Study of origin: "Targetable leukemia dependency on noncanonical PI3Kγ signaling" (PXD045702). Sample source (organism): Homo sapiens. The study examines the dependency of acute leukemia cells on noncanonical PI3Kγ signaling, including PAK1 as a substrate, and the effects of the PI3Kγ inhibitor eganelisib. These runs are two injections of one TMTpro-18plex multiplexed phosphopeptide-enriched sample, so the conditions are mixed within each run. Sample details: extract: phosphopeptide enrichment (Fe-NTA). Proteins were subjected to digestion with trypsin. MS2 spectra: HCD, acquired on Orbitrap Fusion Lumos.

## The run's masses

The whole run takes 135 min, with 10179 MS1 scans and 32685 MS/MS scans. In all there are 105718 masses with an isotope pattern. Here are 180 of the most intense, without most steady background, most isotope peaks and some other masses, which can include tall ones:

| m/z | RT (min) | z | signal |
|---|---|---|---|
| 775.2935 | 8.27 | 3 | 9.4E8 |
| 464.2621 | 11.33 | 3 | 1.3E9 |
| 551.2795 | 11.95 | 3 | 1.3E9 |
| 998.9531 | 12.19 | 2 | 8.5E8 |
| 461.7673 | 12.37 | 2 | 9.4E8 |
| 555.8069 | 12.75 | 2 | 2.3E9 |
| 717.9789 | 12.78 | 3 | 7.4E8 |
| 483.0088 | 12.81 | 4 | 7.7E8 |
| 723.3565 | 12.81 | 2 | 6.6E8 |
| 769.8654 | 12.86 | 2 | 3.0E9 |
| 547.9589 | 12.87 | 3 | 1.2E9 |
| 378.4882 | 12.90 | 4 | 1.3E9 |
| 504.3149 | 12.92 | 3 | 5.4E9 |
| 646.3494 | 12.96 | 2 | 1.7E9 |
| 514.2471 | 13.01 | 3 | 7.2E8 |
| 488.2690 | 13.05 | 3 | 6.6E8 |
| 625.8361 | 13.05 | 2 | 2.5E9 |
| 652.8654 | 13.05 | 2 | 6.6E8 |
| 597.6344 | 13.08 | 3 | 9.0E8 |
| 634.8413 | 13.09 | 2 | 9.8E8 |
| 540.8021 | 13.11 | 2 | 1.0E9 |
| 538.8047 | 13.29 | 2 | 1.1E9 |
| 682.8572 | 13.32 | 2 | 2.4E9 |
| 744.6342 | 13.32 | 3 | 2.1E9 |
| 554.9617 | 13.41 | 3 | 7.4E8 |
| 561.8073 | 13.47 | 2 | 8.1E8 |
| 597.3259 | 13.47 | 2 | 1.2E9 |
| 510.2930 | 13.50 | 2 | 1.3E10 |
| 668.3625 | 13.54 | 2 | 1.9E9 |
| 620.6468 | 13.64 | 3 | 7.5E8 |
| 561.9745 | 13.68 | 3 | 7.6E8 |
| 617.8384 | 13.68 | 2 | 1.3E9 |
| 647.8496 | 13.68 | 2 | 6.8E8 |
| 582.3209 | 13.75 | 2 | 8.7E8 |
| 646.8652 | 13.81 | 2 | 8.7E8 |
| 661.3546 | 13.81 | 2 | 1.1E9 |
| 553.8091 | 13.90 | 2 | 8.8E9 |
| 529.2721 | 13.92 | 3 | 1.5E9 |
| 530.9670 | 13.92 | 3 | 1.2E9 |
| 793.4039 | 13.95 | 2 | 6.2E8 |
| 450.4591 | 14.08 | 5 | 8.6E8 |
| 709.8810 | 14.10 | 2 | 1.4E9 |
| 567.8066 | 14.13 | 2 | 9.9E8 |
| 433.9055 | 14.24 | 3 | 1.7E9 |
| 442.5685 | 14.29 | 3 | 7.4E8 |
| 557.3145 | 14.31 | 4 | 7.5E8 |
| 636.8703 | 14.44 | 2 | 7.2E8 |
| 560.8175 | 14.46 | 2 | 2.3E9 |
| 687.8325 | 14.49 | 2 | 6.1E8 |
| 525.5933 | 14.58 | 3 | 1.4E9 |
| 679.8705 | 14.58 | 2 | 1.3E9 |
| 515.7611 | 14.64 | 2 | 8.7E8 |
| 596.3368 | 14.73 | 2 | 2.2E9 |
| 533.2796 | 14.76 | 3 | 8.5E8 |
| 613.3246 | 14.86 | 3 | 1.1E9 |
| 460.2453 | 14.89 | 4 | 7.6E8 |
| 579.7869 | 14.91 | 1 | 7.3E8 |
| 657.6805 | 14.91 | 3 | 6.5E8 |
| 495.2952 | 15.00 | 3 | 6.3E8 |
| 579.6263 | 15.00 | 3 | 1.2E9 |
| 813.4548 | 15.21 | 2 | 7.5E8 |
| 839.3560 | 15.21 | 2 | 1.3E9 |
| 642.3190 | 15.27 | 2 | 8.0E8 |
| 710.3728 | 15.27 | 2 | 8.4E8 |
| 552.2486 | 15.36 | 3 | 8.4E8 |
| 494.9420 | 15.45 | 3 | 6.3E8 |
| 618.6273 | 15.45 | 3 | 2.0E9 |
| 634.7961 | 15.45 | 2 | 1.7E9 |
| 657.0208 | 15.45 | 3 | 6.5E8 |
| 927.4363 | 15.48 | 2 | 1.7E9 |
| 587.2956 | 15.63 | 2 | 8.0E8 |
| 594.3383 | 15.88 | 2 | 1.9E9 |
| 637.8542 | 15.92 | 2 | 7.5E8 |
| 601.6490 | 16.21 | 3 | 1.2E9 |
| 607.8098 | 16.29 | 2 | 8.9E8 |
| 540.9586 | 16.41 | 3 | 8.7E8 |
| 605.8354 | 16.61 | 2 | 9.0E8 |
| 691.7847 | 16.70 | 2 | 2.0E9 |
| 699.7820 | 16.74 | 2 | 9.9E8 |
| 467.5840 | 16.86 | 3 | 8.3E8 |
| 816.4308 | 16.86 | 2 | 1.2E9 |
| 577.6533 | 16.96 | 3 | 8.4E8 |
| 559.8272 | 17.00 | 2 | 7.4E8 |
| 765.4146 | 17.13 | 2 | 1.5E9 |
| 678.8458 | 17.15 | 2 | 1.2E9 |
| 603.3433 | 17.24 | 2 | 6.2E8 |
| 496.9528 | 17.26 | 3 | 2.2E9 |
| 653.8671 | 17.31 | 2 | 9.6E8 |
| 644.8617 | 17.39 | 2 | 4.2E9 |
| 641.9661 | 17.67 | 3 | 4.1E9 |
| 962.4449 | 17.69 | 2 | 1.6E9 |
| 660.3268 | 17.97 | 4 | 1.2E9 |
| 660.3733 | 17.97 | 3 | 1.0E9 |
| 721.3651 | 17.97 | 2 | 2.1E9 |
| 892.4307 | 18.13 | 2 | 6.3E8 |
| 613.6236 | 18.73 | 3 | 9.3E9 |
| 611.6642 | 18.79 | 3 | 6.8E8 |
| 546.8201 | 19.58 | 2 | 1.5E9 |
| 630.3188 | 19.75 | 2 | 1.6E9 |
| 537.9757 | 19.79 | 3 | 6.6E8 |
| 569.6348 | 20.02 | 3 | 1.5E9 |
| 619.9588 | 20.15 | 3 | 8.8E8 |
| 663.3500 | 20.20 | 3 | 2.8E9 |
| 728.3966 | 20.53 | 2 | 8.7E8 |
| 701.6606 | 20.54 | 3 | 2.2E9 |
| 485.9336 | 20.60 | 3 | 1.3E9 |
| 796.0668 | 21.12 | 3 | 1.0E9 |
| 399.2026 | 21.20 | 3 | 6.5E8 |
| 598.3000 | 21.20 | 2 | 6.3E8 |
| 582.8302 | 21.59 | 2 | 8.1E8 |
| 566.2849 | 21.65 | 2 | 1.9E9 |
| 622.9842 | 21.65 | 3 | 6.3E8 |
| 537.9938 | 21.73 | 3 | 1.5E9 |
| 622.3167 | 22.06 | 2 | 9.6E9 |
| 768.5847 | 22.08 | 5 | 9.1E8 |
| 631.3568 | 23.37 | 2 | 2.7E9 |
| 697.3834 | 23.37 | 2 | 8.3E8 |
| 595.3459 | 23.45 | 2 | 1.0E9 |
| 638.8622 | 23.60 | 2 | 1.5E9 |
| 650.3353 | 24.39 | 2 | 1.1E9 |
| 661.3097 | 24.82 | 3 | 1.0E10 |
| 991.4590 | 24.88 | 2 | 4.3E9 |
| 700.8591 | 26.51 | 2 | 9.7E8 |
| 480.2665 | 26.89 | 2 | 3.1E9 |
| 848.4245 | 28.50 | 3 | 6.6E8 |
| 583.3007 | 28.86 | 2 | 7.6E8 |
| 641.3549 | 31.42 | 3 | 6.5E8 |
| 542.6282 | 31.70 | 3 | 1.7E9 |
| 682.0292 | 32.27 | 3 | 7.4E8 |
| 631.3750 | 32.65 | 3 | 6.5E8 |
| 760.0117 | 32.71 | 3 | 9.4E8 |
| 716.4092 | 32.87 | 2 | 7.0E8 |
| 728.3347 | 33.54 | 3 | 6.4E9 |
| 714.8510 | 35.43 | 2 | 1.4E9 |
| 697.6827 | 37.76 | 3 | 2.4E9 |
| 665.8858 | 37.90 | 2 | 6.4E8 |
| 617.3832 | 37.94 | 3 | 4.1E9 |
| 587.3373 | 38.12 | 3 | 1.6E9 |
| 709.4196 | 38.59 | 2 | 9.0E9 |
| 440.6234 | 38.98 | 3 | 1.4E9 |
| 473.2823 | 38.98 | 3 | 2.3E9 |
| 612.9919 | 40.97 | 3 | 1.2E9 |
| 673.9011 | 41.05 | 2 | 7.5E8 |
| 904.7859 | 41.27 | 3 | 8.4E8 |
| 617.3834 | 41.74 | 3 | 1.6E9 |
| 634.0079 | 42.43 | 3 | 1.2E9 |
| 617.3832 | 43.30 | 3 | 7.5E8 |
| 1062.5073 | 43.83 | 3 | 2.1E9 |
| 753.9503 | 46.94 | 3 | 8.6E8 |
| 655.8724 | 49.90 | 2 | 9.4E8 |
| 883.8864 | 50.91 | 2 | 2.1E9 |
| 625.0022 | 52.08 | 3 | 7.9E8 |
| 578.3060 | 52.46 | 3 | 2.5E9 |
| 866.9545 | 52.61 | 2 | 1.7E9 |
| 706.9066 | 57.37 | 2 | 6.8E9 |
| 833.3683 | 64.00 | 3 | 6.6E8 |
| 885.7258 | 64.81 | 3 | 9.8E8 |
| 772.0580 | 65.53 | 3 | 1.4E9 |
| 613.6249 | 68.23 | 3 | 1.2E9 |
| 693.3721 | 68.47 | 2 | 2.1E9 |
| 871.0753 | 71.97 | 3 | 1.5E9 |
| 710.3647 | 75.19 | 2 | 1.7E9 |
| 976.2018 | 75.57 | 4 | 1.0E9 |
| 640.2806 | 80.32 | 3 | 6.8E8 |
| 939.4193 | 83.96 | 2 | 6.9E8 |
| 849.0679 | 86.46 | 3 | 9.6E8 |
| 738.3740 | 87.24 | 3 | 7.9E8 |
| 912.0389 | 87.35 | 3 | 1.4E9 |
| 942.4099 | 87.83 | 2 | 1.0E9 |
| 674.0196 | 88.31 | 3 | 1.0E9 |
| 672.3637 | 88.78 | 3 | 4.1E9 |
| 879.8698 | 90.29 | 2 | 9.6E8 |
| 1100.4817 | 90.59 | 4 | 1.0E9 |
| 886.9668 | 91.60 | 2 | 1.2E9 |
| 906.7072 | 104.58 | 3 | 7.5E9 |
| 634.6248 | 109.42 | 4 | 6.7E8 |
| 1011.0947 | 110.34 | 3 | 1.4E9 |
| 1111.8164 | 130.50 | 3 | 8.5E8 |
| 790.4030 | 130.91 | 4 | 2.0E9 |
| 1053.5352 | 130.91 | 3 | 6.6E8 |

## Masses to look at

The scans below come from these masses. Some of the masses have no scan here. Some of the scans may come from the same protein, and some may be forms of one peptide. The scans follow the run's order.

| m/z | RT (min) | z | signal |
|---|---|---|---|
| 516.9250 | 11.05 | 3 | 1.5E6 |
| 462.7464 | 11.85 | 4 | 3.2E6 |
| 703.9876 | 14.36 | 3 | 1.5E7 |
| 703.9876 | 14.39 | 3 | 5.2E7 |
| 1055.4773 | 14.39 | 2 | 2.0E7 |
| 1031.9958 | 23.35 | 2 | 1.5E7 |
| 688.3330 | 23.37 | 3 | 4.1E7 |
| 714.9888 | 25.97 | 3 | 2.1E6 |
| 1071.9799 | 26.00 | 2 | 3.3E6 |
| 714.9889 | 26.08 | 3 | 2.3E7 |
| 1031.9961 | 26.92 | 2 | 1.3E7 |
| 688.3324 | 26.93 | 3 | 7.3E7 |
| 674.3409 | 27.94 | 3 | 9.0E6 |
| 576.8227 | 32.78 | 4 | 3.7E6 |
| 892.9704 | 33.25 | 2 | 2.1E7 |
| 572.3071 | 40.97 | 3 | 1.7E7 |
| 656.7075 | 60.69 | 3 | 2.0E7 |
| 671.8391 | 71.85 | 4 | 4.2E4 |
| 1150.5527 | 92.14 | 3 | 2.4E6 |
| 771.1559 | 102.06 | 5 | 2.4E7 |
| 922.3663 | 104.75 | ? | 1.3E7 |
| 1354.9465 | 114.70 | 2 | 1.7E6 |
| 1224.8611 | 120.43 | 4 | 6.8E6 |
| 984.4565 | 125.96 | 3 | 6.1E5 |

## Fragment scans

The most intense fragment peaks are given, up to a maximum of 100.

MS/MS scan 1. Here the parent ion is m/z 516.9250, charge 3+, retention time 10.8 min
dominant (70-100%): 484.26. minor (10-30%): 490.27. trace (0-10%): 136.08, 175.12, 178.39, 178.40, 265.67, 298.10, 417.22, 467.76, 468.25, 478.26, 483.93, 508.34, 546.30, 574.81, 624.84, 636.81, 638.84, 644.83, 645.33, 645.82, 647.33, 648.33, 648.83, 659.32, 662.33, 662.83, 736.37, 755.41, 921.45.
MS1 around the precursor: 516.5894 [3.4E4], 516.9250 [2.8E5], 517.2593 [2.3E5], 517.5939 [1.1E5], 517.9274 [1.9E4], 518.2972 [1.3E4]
Peak assignments: 175.12 -> y_1 +R, 417.22 -> y_4 +GGQ, 736.37 -> y_7 +GYV, 921.45 -> y_9 +GQ, 662.33 -> y_6-NH3, 265.67 -> b_2-H3PO4(2+), 468.25 -> b_6-H3PO4(2+), 546.30 -> b_8-H3PO4(2+), 574.81 -> b_9-H3PO4(2+), 638.84 -> b_10-H3PO4(2+), 484.26 -> precursor-H3PO4(3+), 136.08 -> immonium Y
Proposed sequence: [TMTpro]-S[Phospho]RGQGYVGGQR (prob. 99%)

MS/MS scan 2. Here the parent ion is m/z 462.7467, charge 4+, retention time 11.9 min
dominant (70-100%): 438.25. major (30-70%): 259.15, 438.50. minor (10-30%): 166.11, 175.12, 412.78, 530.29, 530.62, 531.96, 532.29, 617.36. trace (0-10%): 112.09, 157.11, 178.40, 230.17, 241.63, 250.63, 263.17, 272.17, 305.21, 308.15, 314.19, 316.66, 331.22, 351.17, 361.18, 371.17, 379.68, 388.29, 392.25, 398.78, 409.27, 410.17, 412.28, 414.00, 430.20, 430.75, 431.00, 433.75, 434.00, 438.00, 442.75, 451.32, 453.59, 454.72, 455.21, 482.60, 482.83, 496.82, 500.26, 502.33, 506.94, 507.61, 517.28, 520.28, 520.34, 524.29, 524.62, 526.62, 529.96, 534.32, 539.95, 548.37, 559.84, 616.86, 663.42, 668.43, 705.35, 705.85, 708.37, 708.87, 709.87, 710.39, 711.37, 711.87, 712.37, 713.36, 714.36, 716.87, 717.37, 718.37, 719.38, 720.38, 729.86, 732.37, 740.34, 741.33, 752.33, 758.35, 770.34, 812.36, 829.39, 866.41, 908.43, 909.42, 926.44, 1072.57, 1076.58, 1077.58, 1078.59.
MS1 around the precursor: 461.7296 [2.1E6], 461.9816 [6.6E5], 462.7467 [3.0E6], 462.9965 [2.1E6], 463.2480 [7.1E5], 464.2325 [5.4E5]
Peak assignments: 175.12 -> y_1 +R, 331.22 -> y_2 +R, 166.11 -> y_2(2+), 517.28 -> y_4 +GE, 259.15 -> y_4(2+), 316.66 -> y_5(2+) +D, 392.25 -> b_1 +[TMTpro]-S, 412.78 -> b_2(2+) +K[TMTpro], 496.82 -> b_4(2+) +PA, 157.11 -> y_1-H2O, 314.19 -> y_2-NH3, 500.26 -> y_4-NH3, 250.63 -> y_4-NH3(2+), 308.15 -> y_5-NH3(2+), 351.17 -> y_6-H3PO4(2+), 758.35 -> y_7-H3PO4, 379.68 -> y_7-H3PO4(2+), 829.39 -> y_8-H3PO4, 926.44 -> y_9-H3PO4, 559.84 -> b_6-H3PO4(2+), 617.36 -> b_7-H3PO4(2+), 710.39 -> b_9-H3PO4(2+), 438.25 -> precursor-H3PO4(4+), 112.09 -> immonium R-NH3, 305.21 -> tag ion, 438.50 -> precursor-H3PO4(4+) M+1
Proposed sequence: [TMTpro]-SK[TMTpro]PAGS[Phospho]DGERR (prob. 99%)

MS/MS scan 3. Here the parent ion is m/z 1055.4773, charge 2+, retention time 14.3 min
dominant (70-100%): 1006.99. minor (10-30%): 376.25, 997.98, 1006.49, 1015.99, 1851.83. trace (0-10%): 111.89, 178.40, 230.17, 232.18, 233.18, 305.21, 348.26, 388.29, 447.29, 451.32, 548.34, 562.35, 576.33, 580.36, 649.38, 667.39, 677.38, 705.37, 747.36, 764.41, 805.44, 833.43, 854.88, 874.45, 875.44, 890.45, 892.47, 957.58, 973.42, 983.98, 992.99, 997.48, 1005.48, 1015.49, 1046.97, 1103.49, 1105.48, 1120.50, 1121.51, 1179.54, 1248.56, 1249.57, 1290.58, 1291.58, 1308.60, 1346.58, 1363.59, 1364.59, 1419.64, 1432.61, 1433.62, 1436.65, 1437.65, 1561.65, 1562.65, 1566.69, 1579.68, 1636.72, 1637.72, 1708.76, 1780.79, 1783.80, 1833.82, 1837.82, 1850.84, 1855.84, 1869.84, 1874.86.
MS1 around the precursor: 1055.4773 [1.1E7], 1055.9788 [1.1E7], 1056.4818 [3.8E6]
Peak assignments: 451.32 -> y_1 +K[TMTpro], 580.36 -> y_2 +E, 747.36 -> y_3 +S[Phospho], 1105.48 -> y_6 +DQD, 376.25 -> b_1 +[TMTpro]-A, 447.29 -> b_2 +A, 576.33 -> b_3 +E, 705.37 -> b_4 +E, 833.43 -> b_5 +Q, 890.45 -> b_6 +G, 1005.48 -> b_7 +D, 1120.50 -> b_8 +D, 1248.56 -> b_9 +Q, 1363.59 -> b_10 +D, 562.35 -> y_2-H2O, 649.38 -> y_3-H3PO4, 764.41 -> y_4-H3PO4, 892.47 -> y_5-H3PO4, 973.42 -> y_5-NH3, 1179.54 -> y_8-H3PO4, 1436.65 -> y_10-H3PO4, 1636.72 -> y_12-H3PO4, 1346.58 -> b_10-NH3, 1432.61 -> b_11-H3PO4, 1561.65 -> b_12-H3PO4, 348.26 -> a_1, 548.34 -> a_3, 677.38 -> a_4, 805.44 -> a_5, 1006.49 -> precursor-H3PO4(2+), 1046.97 -> precursor-NH3(2+), 305.21 -> tag ion, 1121.51 -> b_8 M+1, 1249.57 -> b_9 M+1, 1562.65 -> b_12-H3PO4 M+1
Proposed sequence: [TMTpro]-AAEEQGDDQDS[Phospho]EK[TMTpro] (prob. 99%)

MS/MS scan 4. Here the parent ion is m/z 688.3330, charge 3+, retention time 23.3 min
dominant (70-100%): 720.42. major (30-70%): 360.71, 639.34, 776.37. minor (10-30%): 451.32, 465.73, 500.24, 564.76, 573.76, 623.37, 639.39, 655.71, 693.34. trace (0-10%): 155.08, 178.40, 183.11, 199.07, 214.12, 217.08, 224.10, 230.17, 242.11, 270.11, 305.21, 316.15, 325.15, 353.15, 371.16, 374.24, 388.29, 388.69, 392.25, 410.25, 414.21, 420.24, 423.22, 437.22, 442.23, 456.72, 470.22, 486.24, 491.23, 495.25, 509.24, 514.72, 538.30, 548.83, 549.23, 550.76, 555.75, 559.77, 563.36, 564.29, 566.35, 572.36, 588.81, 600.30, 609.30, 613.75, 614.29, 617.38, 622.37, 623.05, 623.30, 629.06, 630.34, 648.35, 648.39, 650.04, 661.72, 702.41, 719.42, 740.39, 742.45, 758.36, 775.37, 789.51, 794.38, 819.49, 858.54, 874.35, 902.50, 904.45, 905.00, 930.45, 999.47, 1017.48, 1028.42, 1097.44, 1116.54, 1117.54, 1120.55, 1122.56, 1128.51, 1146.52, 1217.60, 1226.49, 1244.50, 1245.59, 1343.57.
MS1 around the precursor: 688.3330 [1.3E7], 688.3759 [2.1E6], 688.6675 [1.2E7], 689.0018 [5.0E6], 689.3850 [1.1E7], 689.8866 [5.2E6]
Peak assignments: 451.32 -> y_1 +K[TMTpro], 566.35 -> y_2 +D, 623.37 -> y_3 +G, 720.42 -> y_4 +P, 360.71 -> y_4(2+), 819.49 -> y_5 +V, 410.25 -> y_5(2+), 392.25 -> b_1 +[TMTpro]-S, 564.29 -> b_3 +GD, 693.34 -> b_4 +E, 874.35 -> b_5 +T[Phospho], 1028.42 -> b_7 +PG, 1244.50 -> b_9 +SE, 1343.57 -> b_10 +V, 702.41 -> y_4-H2O, 776.37 -> b_5-H3PO4, 930.45 -> b_7-H3PO4, 1017.48 -> b_8-H3PO4, 1097.44 -> b_8-H2O, 1146.52 -> b_9-H3PO4, 1226.49 -> b_9-H2O, 1245.59 -> b_10-H3PO4, 155.08 -> internal PG, 199.07 -> internal SE-H2O, 217.08 -> internal SE, 224.10 -> internal PGS-H2O, 242.11 -> internal PGS, 270.11 -> internal PGD, 316.15 -> internal SEV, 371.16 -> internal PGSE, 470.22 -> internal PGSEV, 305.21 -> tag ion
Proposed sequence: [TMTpro]-SGDET[Phospho]PGSEVPGDK[TMTpro] (prob. 99%)

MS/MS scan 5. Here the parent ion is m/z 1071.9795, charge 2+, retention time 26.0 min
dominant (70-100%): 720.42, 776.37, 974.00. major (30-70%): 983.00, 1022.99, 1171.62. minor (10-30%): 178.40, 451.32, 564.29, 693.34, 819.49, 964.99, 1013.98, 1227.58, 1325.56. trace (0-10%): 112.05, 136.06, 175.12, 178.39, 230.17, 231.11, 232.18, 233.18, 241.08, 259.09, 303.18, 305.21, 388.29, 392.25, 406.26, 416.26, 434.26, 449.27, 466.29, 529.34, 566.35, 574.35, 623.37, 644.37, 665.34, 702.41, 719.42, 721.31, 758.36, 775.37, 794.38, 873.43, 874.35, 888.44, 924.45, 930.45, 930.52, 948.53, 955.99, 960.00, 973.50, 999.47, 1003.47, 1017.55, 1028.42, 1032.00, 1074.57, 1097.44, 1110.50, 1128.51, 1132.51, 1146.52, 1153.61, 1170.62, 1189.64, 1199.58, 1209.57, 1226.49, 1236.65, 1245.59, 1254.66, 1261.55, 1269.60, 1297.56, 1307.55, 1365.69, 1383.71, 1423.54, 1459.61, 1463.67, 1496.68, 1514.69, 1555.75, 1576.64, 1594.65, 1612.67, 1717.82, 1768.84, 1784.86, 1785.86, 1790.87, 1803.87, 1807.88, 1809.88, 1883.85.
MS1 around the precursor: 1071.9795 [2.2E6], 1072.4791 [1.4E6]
Relative to scan 4, the neutral mass is about 79.97 Da heavier. Recurring here: that scan's b_4, b_5, b_7, y_1, y_2, y_3, y_4 and y_5. Moved by the same mass: that scan's b_10 to 1423.54.
Peak assignments: 451.32 -> y_1 +K[TMTpro], 566.35 -> y_2 +D, 623.37 -> y_3 +G, 720.42 -> y_4 +P, 819.49 -> y_5 +V, 948.53 -> y_6 +E, 1269.60 -> y_9 +PGS[Phospho], 392.25 -> b_1 +[TMTpro]-S, 449.27 -> b_2 +G, 564.29 -> b_3 +D, 693.34 -> b_4 +E, 874.35 -> b_5 +T[Phospho], 1028.42 -> b_7 +PG, 1423.54 -> b_10 +S[Phospho]EV, 702.41 -> y_4-H2O, 930.52 -> y_6-H2O, 1017.55 -> y_7-H3PO4, 1074.57 -> y_8-H3PO4, 1171.62 -> y_9-H3PO4, 776.37 -> b_5-H3PO4, 873.43 -> b_6-H3PO4, 930.45 -> b_7-H3PO4, 1097.44 -> b_8-H3PO4, 1226.49 -> b_9-H3PO4, 1325.56 -> b_10-H3PO4, 1594.65 -> b_13-H3PO4, 665.34 -> a_4, 1022.99 -> precursor-H3PO4(2+), 305.21 -> tag ion
Proposed sequence: [TMTpro]-SGDET[Phospho]PGS[Phospho]EVPGDK[TMTpro] (prob. 99%)

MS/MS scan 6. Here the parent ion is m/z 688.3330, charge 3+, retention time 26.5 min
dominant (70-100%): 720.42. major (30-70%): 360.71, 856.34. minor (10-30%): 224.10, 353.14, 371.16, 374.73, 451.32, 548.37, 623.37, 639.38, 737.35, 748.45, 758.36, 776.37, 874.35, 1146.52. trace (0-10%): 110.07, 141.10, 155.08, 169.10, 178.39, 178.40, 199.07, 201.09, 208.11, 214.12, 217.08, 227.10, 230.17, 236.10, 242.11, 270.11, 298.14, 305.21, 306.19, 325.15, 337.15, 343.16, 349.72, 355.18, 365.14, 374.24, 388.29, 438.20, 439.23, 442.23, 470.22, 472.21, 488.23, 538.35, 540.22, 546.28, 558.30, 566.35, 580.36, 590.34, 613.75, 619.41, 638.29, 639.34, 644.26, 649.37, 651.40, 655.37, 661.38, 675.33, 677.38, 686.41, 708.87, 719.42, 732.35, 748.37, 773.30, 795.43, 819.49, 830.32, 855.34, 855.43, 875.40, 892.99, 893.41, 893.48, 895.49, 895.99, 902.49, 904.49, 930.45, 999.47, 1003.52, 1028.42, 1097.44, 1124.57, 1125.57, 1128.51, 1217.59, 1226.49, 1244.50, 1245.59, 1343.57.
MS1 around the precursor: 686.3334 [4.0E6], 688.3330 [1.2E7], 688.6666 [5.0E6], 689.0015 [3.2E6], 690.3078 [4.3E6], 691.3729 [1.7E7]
The same precursor as scan 4, but 3 min later. A modification may sit on another residue here, which would move the fragments between the two sites. The peaks in common include scan 4's b_9, b_10, y_1, y_2, y_3, y_4, y_4(2+) and y_5.
Peak assignments: 451.32 -> y_1 +K[TMTpro], 566.35 -> y_2 +D, 623.37 -> y_3 +G, 720.42 -> y_4 +P, 360.71 -> y_4(2+), 819.49 -> y_5 +V, 472.21 -> b_1 +[TMTpro]-S[Phospho], 644.26 -> b_3 +GD, 773.30 -> b_4 +E, 874.35 -> b_5 +T, 1028.42 -> b_7 +PG, 1244.50 -> b_9 +SE, 1343.57 -> b_10 +V, 546.28 -> b_3-H3PO4, 675.33 -> b_4-H3PO4, 776.37 -> b_5-H3PO4, 856.34 -> b_5-H2O, 930.45 -> b_7-H3PO4, 1097.44 -> b_8-H2O, 1146.52 -> b_9-H3PO4, 1226.49 -> b_9-H2O, 1245.59 -> b_10-H3PO4, 155.08 -> internal PG, 199.07 -> internal SE-H2O, 217.08 -> internal SE, 224.10 -> internal PGS-H2O, 242.11 -> internal PGS, 270.11 -> internal PGD, 343.16 -> internal TPGS, 371.16 -> internal PGSE, 470.22 -> internal PGSEV, 305.21 -> tag ion
Proposed sequence: [TMTpro]-S[Phospho]GDETPGSEVPGDK[TMTpro] (prob. 99%)

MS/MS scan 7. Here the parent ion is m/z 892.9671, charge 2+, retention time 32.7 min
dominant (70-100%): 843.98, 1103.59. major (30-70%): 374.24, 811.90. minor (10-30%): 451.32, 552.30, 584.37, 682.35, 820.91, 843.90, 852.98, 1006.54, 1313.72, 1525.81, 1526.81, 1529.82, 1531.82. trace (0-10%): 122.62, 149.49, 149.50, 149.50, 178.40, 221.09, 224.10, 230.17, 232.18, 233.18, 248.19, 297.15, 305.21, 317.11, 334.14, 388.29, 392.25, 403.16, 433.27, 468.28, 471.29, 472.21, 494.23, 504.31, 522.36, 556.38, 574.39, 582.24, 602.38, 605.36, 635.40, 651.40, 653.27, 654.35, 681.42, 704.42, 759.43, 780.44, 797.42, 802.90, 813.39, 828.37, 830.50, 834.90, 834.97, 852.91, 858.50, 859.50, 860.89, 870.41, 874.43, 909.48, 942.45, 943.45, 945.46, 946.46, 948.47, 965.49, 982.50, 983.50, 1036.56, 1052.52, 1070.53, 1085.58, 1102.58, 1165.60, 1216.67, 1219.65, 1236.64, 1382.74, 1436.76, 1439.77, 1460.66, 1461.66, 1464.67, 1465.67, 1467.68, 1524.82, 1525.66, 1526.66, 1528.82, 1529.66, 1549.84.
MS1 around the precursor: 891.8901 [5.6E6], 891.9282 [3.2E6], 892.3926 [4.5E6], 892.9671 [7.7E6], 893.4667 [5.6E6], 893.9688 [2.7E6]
Peak assignments: 451.32 -> y_1 +K[TMTpro], 522.36 -> y_2 +A, 651.40 -> y_3 +E, 780.44 -> y_4 +E, 909.48 -> y_5 +E, 1006.54 -> y_6 +P, 1103.59 -> y_7 +P, 552.30 -> y_7(2+), 1216.67 -> y_8 +L, 1313.72 -> y_9 +P, 472.21 -> b_1 +[TMTpro]-S[Phospho], 682.35 -> b_3 +PL, 1085.58 -> y_7-H2O, 471.29 -> b_2-H3PO4, 584.37 -> b_3-H3PO4, 681.42 -> b_4-H3PO4, 1036.56 -> b_7-H3PO4, 1165.60 -> b_8-H3PO4, 1236.64 -> b_9-H3PO4, 654.35 -> a_3, 843.98 -> precursor-H3PO4(2+), 582.24 -> internal PPEEE, 653.27 -> internal PPEEEA, 305.21 -> tag ion
Proposed sequence: [TMTpro]-S[Phospho]PLPPEEEAK[TMTpro] (prob. 99%)

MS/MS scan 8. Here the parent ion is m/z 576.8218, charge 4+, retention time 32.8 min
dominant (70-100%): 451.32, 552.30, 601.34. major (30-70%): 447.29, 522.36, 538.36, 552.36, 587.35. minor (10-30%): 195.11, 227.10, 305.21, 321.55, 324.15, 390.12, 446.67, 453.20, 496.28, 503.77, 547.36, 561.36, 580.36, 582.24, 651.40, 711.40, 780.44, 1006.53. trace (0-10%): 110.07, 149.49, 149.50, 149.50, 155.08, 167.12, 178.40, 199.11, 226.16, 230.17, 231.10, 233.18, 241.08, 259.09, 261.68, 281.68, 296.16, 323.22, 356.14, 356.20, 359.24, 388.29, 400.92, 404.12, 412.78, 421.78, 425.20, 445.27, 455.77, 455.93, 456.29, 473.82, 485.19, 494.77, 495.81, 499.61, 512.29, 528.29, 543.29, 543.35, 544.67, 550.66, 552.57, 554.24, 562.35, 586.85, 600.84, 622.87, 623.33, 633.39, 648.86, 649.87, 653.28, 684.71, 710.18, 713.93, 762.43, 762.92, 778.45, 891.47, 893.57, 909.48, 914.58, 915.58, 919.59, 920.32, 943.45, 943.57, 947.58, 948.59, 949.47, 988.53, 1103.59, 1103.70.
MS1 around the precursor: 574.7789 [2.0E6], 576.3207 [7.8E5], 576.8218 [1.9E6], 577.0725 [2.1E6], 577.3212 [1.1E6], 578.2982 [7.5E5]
Relative to scan 7, this peptide measures about 519.34 Da heavier. Recurring here: scan 7's y_1, y_2, y_3, y_4, y_5, y_6, y_7 and y_7(2+).
Peak assignments: 451.32 -> y_1 +K[TMTpro], 226.16 -> y_1(2+), 522.36 -> y_2 +A, 261.68 -> y_2(2+), 651.40 -> y_3 +E, 780.44 -> y_4 +E, 909.48 -> y_5 +E, 1006.53 -> y_6 +P, 503.77 -> y_6(2+), 1103.59 -> y_7 +P, 552.30 -> y_7(2+), 412.78 -> b_2(2+) +[TMTpro]-SK[TMTpro], 496.28 -> b_3(2+) +S[Phospho], 601.34 -> b_5(2+) +PL, 649.87 -> b_6(2+) +P, 762.92 -> b_8(2+) +PE, 633.39 -> y_3-H2O, 762.43 -> y_4-H2O, 891.47 -> y_5-H2O, 988.53 -> y_6-H2O, 494.77 -> y_6-H2O(2+), 543.29 -> y_7-H2O(2+), 648.86 -> y_9-NH3(2+), 893.57 -> b_3-H3PO4, 447.29 -> b_3-H3PO4(2+), 495.81 -> b_4-H3PO4(2+), 1103.70 -> b_5-H3PO4, 552.36 -> b_5-H3PO4(2+), 713.93 -> b_8-H3PO4(2+), 778.45 -> b_9-H3PO4(2+), 167.12 -> internal PP-CO, 195.11 -> internal PP, 199.11 -> internal PE-CO, 227.10 -> internal PE, 231.10 -> internal EE-CO, 241.08 -> internal EE-H2O, 259.09 -> internal EE, 324.15 -> internal PPE, 356.14 -> internal PEE, 453.20 -> internal PPEE, 485.19 -> internal PEEE, 582.24 -> internal PPEEE, 653.28 -> internal PPEEEA, 305.21 -> tag ion
Proposed sequence: [TMTpro]-SK[TMTpro]S[Phospho]PLPPEEEAK[TMTpro] (prob. 90%); alternatively [TMTpro]-S[Phospho]K[TMTpro]SPLPPEEEAK[TMTpro] (prob. 5%)
Localization is not certain.

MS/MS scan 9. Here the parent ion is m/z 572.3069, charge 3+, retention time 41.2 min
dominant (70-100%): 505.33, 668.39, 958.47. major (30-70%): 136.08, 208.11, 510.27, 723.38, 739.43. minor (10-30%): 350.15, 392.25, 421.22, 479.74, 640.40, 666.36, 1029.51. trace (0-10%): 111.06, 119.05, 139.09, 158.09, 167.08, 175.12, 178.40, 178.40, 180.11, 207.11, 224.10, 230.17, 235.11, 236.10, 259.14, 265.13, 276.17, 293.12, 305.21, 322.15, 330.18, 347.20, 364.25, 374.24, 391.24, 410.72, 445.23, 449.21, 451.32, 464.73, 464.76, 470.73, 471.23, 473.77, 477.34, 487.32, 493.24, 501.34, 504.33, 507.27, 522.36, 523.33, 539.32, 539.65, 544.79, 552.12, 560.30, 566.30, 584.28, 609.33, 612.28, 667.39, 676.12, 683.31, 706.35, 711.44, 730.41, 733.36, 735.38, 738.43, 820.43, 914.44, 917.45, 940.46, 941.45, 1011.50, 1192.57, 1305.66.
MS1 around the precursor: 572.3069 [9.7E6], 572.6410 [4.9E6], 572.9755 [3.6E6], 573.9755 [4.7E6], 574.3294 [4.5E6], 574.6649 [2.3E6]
Peak assignments: no assignments
Proposed sequence: unknown

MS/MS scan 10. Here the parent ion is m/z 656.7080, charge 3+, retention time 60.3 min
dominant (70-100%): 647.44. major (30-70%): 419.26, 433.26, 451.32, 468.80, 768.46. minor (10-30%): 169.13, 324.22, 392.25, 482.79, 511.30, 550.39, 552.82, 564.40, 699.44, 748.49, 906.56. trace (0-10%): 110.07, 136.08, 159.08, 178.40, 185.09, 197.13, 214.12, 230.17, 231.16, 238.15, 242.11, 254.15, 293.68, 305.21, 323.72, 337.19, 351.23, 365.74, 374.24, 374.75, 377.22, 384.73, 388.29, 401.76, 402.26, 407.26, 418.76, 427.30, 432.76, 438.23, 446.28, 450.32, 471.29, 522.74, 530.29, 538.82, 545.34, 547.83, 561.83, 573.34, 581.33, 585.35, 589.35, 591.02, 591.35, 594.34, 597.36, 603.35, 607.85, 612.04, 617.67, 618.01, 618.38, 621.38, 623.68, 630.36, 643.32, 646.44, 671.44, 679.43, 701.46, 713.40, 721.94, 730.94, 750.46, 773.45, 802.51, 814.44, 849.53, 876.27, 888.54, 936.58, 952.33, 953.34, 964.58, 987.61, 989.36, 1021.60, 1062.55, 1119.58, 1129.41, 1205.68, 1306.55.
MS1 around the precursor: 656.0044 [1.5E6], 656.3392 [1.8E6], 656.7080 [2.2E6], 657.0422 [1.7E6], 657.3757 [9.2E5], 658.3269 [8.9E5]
Peak assignments: 451.32 -> y_1 +K[TMTpro], 550.39 -> y_2 +V, 647.44 -> y_3 +P, 324.22 -> y_3(2+), 748.49 -> y_4 +T, 374.75 -> y_4(2+), 849.53 -> y_5 +T, 906.56 -> y_6 +G, 392.25 -> b_1 +[TMTpro]-S, 699.44 -> b_4 +PPL, 1062.55 -> b_7 +S[Phospho]PV, 1119.58 -> b_8 +G, 365.74 -> y_4-H2O(2+), 888.54 -> y_6-H2O, 987.61 -> y_7-H2O, 471.29 -> b_2-H2O, 768.46 -> b_5-H3PO4, 964.58 -> b_7-H3PO4, 1021.60 -> b_8-H3PO4, 671.44 -> a_4, 159.08 -> internal GT, 169.13 -> internal PV-CO, 197.13 -> internal PV, 254.15 -> internal PVG, 305.21 -> tag ion
Proposed sequence: [TMTpro]-SPPLS[Phospho]PVGTTPVK[TMTpro] (prob. 99%)

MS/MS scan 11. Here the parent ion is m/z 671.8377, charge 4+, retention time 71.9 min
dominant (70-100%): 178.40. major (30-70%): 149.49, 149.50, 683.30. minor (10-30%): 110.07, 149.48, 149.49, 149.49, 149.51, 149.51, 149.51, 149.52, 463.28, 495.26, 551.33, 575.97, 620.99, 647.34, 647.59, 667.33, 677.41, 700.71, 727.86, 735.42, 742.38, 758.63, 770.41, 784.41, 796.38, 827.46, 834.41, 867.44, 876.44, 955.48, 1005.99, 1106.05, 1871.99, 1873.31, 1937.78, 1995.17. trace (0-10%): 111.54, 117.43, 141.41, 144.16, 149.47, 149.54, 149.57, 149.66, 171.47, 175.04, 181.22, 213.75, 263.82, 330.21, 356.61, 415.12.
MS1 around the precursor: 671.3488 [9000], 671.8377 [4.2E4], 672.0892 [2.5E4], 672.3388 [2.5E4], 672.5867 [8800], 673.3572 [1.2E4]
Peak assignments: 683.30 -> y_5, 796.38 -> y_6 +L, 742.38 -> y_12(2+), 495.26 -> y_12(3+), 463.28 -> b_2 +[TMTpro]-AS, 677.41 -> b_4 +LT, 727.86 -> b_10(2+), 784.41 -> b_11(2+) +L, 876.44 -> b_13(2+) +PS, 834.41 -> y_14-H3PO4(2+), 955.48 -> y_16-H3PO4(2+), 1005.99 -> y_17-H3PO4(2+), 1106.05 -> y_19-H3PO4(2+), 735.42 -> b_11-H3PO4(2+), 827.46 -> b_13-H3PO4(2+), 867.44 -> b_13-H2O(2+), 647.34 -> precursor-H3PO4(4+), 667.33 -> precursor-H2O(4+), 551.33 -> internal PRLPS, 110.07 -> immonium H, 647.59 -> precursor-H3PO4(4+) M+1
Proposed sequence: [TMTpro]-ASLTELDS[Phospho]PRLPSHLSEYER (prob. 99%)

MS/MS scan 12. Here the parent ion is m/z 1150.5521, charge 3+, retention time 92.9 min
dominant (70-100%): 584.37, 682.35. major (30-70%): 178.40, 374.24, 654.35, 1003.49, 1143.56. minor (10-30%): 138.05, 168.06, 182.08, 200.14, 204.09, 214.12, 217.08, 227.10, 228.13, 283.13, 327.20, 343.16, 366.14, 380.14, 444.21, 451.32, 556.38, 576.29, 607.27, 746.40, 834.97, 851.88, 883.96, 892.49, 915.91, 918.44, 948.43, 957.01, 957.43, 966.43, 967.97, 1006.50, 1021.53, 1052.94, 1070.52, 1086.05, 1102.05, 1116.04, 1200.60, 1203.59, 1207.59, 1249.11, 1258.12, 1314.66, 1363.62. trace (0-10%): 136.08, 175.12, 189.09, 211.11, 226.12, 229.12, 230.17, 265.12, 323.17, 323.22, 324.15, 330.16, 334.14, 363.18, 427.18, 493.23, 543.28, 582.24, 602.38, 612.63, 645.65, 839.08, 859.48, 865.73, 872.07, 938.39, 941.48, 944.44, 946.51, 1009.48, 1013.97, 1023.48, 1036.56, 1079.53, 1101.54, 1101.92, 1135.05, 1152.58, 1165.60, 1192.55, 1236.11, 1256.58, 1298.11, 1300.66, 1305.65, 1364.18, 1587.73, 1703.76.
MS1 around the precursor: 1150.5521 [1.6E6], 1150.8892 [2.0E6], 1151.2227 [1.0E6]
Peak assignments: 182.08 -> y_1 +Y, 283.13 -> y_2 +T, 682.35 -> b_3 +[TMTpro]-S[Phospho]PL, 883.96 -> b_10(2+), 941.48 -> b_11(2+) +D, 1070.52 -> b_13(2+) +EE, 1135.05 -> b_14(2+) +E, 1192.55 -> b_15(2+) +D, 1256.58 -> b_16(2+) +Q, 265.12 -> y_2-H2O, 380.14 -> y_3-H2O, 493.23 -> y_4-H2O, 607.27 -> y_5-H2O, 584.37 -> b_3-H3PO4, 1036.56 -> b_7-H3PO4, 1165.60 -> b_8-H3PO4, 834.97 -> b_10-H3PO4(2+), 892.49 -> b_11-H3PO4(2+), 957.01 -> b_12-H3PO4(2+), 1021.53 -> b_13-H3PO4(2+), 1086.05 -> b_14-H3PO4(2+), 1143.56 -> b_15-H3PO4(2+), 1207.59 -> b_16-H3PO4(2+), 1258.12 -> b_17-H3PO4(2+), 1298.11 -> b_17-H2O(2+), 1314.66 -> b_18-H3PO4(2+), 1364.18 -> b_19-H3PO4(2+), 654.35 -> a_3, 324.15 -> internal PPE, 327.20 -> internal LVN, 330.16 -> internal LDT, 343.16 -> internal NLD, 444.21 -> internal NLDT, 582.24 -> internal PPEEE, 136.08 -> immonium Y
Proposed sequence: [TMTpro]-S[Phospho]PLPPEEEAK[TMTpro]DEEEDQTLVNLDTY (prob. 99%)

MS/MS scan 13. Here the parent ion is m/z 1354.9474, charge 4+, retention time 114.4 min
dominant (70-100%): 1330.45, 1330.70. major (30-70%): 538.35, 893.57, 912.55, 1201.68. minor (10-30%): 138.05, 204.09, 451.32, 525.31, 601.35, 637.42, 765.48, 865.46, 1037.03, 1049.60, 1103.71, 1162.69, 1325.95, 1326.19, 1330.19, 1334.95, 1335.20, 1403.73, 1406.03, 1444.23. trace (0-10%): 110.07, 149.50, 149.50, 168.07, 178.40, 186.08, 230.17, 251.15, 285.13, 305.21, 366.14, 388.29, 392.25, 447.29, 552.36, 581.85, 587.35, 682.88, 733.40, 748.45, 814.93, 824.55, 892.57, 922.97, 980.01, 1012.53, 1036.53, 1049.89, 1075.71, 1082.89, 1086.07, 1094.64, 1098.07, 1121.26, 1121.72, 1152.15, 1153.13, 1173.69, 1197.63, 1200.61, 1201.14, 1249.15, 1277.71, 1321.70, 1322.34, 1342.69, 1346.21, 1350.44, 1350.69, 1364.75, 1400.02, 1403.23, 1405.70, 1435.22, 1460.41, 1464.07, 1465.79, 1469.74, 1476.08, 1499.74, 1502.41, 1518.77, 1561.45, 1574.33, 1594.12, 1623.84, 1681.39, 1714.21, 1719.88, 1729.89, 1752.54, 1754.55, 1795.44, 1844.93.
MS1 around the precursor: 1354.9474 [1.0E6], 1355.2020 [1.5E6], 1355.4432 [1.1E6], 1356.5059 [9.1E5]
Peak assignments: 451.32 -> y_1 +K[TMTpro], 538.35 -> y_2 +S, 637.42 -> y_3 +V, 765.48 -> y_4 +Q, 912.55 -> y_5 +F, 1049.60 -> y_6 +H, 525.31 -> y_6(2+), 1162.69 -> y_7 +L, 581.85 -> y_7(2+), 1277.71 -> y_8 +D, 1364.75 -> y_9 +S, 682.88 -> y_9(2+), 1465.79 -> y_10 +T, 733.40 -> y_10(2+), 814.93 -> y_11(2+) +Y, 1729.89 -> y_12 +T, 865.46 -> y_12(2+), 1844.93 -> y_13 +D, 922.97 -> y_13(2+), 1036.53 -> y_15(2+) +NL, 1086.07 -> y_16(2+) +V, 1405.70 -> y_31(3+), 392.25 -> b_1 +[TMTpro]-S, 824.55 -> b_2 +K[TMTpro], 1201.68 -> b_5 +S[Phospho]PL, 601.35 -> b_5(2+), 1201.14 -> b_13(2+), 1330.19 -> b_15(2+) +EE, 748.45 -> y_4-NH3, 893.57 -> b_3-H3PO4, 447.29 -> b_3-H3PO4(2+), 1103.71 -> b_5-H3PO4, 552.36 -> b_5-H3PO4(2+), 1094.64 -> b_12-H3PO4(2+), 1152.15 -> b_13-H3PO4(2+), 1403.23 -> b_17-H3PO4(2+), 1574.33 -> b_20-H3PO4(2+), 1173.69 -> a_5, 1350.44 -> precursor-NH3(4+), 251.15 -> internal LH, 285.13 -> internal HF, 110.07 -> immonium H, 305.21 -> tag ion, 1037.03 -> y_15(2+) M+1, 1330.70 -> b_15(2+) M+1, 1350.69 -> precursor-NH3(4+) M+1, 1403.73 -> b_17-H3PO4(2+) M+1, 1406.03 -> y_31(3+) M+1
Proposed sequence: [TMTpro]-SK[TMTpro]S[Phospho]PLPPEEEAK[TMTpro]DEEEDQTLVNLDTYTSDLHFQVSK[TMTpro] isolated at M+1 (prob. 98%)

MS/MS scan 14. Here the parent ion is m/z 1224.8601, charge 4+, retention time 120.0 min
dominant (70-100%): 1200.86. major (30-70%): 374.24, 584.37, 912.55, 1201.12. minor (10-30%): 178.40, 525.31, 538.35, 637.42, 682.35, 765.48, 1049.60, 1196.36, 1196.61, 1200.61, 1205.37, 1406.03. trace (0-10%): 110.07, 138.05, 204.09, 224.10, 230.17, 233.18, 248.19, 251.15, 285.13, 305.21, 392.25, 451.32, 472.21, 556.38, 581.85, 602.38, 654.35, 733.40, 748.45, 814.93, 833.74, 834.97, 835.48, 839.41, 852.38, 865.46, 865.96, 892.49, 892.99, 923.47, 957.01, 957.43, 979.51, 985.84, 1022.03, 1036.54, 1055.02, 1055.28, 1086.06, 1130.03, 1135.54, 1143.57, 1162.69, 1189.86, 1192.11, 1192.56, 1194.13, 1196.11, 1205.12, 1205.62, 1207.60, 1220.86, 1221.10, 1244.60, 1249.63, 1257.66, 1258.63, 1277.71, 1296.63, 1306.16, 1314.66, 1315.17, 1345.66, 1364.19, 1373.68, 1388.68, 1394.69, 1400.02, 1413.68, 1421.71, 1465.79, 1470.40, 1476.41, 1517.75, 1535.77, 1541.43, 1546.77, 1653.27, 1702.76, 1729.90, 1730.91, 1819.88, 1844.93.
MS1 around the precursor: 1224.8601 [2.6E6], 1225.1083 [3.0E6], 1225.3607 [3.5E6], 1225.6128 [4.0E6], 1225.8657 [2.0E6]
Against scan 12, this peptide measures about 1446.78 Da heavier. The peaks in common include that scan's b_3 and b_15(2+). Moved by the same mass: that scan's y_2 to 1729.90 (y_12 here).
Peak assignments: 451.32 -> y_1 +K[TMTpro], 538.35 -> y_2 +S, 637.42 -> y_3 +V, 765.48 -> y_4 +Q, 912.55 -> y_5 +F, 1049.60 -> y_6 +H, 525.31 -> y_6(2+), 1162.69 -> y_7 +L, 581.85 -> y_7(2+), 1277.71 -> y_8 +D, 1465.79 -> y_10 +TS, 733.40 -> y_10(2+), 814.93 -> y_11(2+) +Y, 1729.90 -> y_12 +T, 865.46 -> y_12(2+), 1844.93 -> y_13 +D, 979.51 -> y_14(2+) +L, 1036.54 -> y_15(2+) +N, 1086.06 -> y_16(2+) +V, 1314.66 -> y_20(2+), 472.21 -> b_1 +[TMTpro]-S[Phospho], 682.35 -> b_3 +PL, 1192.56 -> b_15(2+), 748.45 -> y_4-NH3, 374.24 -> y_4-H2O(2+), 1306.16 -> y_20-NH3(2+), 584.37 -> b_3-H3PO4, 834.97 -> b_10-H3PO4(2+), 892.49 -> b_11-H3PO4(2+), 957.01 -> b_12-H3PO4(2+), 1143.57 -> b_15-H3PO4(2+), 1207.60 -> b_16-H3PO4(2+), 1364.19 -> b_19-H3PO4(2+), 1517.75 -> b_21-H2O(2+), 654.35 -> a_3, 251.15 -> internal LH, 285.13 -> internal HF, 110.07 -> immonium H, 305.21 -> tag ion, 835.48 -> b_10-H3PO4(2+) M+1, 892.99 -> b_11-H3PO4(2+) M+1, 1315.17 -> y_20(2+) M+1, 1730.91 -> y_12 M+1
Proposed sequence: [TMTpro]-S[Phospho]PLPPEEEAK[TMTpro]DEEEDQTLVNLDTYTSDLHFQVSK[TMTpro] (prob. 99%)

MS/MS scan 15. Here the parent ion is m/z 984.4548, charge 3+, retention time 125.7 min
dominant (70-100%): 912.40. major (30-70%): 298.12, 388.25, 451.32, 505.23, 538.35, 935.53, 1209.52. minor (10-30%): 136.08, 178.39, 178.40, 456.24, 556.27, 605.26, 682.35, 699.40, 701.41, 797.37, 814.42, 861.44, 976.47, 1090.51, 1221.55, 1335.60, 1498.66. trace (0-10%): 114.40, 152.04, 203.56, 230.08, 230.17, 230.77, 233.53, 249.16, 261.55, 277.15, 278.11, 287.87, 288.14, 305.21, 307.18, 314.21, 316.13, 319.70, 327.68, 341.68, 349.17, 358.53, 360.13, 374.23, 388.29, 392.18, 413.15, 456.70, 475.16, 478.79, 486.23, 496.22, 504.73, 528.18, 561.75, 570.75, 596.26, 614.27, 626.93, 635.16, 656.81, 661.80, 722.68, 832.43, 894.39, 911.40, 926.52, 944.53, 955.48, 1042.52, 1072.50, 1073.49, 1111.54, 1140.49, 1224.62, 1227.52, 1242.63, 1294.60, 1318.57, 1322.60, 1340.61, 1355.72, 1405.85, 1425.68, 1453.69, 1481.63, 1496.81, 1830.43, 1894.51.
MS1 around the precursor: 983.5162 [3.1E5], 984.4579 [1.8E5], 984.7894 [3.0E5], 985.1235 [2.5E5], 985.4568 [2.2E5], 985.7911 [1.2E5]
Peak assignments: 451.32 -> y_1 +K[TMTpro], 538.35 -> y_2 +S, 701.41 -> y_3 +Y, 861.44 -> y_4 +C[Carbamidomethyl], 976.47 -> y_5 +D, 1090.51 -> y_6 +N, 1221.55 -> y_7 +M, 1335.60 -> y_8 +N, 1498.66 -> y_9 +Y, 486.23 -> b_1 +[TMTpro]-T[Phospho], 682.35 -> b_3 +PV, 797.37 -> b_4 +D, 912.40 -> b_5 +D, 1140.49 -> b_7 +PM, 1227.52 -> b_8 +S, 1340.61 -> b_9 +L, 1453.69 -> b_10 +L, 1072.50 -> y_6-H2O, 1073.49 -> y_6-NH3, 1318.57 -> y_8-NH3, 1481.63 -> y_9-NH3, 699.40 -> b_4-H3PO4, 814.42 -> b_5-H3PO4, 894.39 -> b_5-H2O, 1042.52 -> b_7-H3PO4, 1209.52 -> b_8-H2O, 1242.63 -> b_9-H3PO4, 1322.60 -> b_9-H2O, 1355.72 -> b_10-H3PO4, 230.08 -> internal ND, 249.16 -> internal LY-CO, 277.15 -> internal LY, 278.11 -> internal YN, 298.12 -> internal PMS-H2O, 314.21 -> internal SLL, 316.13 -> internal PMS, 360.13 -> internal NMN, 475.16 -> internal NMND, 136.08 -> immonium Y, 305.21 -> tag ion
Proposed sequence: [TMTpro]-T[Phospho]PVDDPMSLLYNMNDC[Carbamidomethyl]YSK[TMTpro] (prob. 99%)

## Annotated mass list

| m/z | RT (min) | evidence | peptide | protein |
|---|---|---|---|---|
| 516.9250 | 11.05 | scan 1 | [TMTpro]-S[Phospho]RGQGYVGGQR | HNRNPUL2 |
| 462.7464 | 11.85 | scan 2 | [TMTpro]-SK[TMTpro]PAGS[Phospho]DGERR | HNRNPUL2 |
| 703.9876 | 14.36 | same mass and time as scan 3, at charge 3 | [TMTpro]-AAEEQGDDQDS[Phospho]EK[TMTpro] | HNRNPUL2 |
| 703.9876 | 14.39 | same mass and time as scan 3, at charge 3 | [TMTpro]-AAEEQGDDQDS[Phospho]EK[TMTpro] | HNRNPUL2 |
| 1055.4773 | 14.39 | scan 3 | [TMTpro]-AAEEQGDDQDS[Phospho]EK[TMTpro] | HNRNPUL2 |
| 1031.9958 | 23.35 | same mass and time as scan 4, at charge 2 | [TMTpro]-SGDET[Phospho]PGSEVPGDK[TMTpro] | HNRNPUL2 |
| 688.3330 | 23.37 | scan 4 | [TMTpro]-SGDET[Phospho]PGSEVPGDK[TMTpro] | HNRNPUL2 |
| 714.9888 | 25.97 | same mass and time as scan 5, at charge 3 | [TMTpro]-SGDET[Phospho]PGS[Phospho]EVPGDK[TMTpro] | HNRNPUL2 |
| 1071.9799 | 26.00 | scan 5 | [TMTpro]-SGDET[Phospho]PGS[Phospho]EVPGDK[TMTpro] | HNRNPUL2 |
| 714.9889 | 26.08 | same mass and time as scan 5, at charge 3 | [TMTpro]-SGDET[Phospho]PGS[Phospho]EVPGDK[TMTpro] | HNRNPUL2 |
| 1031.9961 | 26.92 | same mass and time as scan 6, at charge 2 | [TMTpro]-S[Phospho]GDETPGSEVPGDK[TMTpro] | HNRNPUL2 |
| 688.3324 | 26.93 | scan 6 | [TMTpro]-S[Phospho]GDETPGSEVPGDK[TMTpro] | HNRNPUL2 |
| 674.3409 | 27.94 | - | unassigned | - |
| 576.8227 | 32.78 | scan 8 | [TMTpro]-SK[TMTpro]S[Phospho]PLPPEEEAK[TMTpro] (site uncertain) | HNRNPUL2 |
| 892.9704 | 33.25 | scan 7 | [TMTpro]-S[Phospho]PLPPEEEAK[TMTpro] | HNRNPUL2 |
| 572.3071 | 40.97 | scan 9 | unassigned | - |
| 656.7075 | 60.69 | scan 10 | [TMTpro]-SPPLS[Phospho]PVGTTPVK[TMTpro] | C2orf49 |
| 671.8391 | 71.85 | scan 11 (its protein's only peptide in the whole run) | [TMTpro]-ASLTELDS[Phospho]PRLPSHLSEYER | RAD17 (rests on one peptide) |
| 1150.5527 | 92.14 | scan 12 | [TMTpro]-S[Phospho]PLPPEEEAK[TMTpro]DEEEDQTLVNLDTY | HNRNPUL2 |
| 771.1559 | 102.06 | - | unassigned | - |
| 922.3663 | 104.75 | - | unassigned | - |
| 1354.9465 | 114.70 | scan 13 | [TMTpro]-SK[TMTpro]S[Phospho]PLPPEEEAK[TMTpro]DEEEDQTLVNLDTYTSDLHFQVSK[TMTpro] isolated at M+1 | HNRNPUL2 |
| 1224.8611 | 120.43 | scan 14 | [TMTpro]-S[Phospho]PLPPEEEAK[TMTpro]DEEEDQTLVNLDTYTSDLHFQVSK[TMTpro] | HNRNPUL2 |
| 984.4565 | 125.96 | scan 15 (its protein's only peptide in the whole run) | [TMTpro]-T[Phospho]PVDDPMSLLYNMNDC[Carbamidomethyl]YSK[TMTpro] | ID2 (rests on one peptide) |

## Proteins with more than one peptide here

- Scans 1, 2, 3, 4, 5, 6, 7, 8, 12, 13 and 14: 9 peptides of Heterogeneous nuclear ribonucleoprotein U-like protein 2 (HNRNPUL2, Q1KMD3). These scans cover residues 161-198, 226-261 and 655-665 of its 747 residues.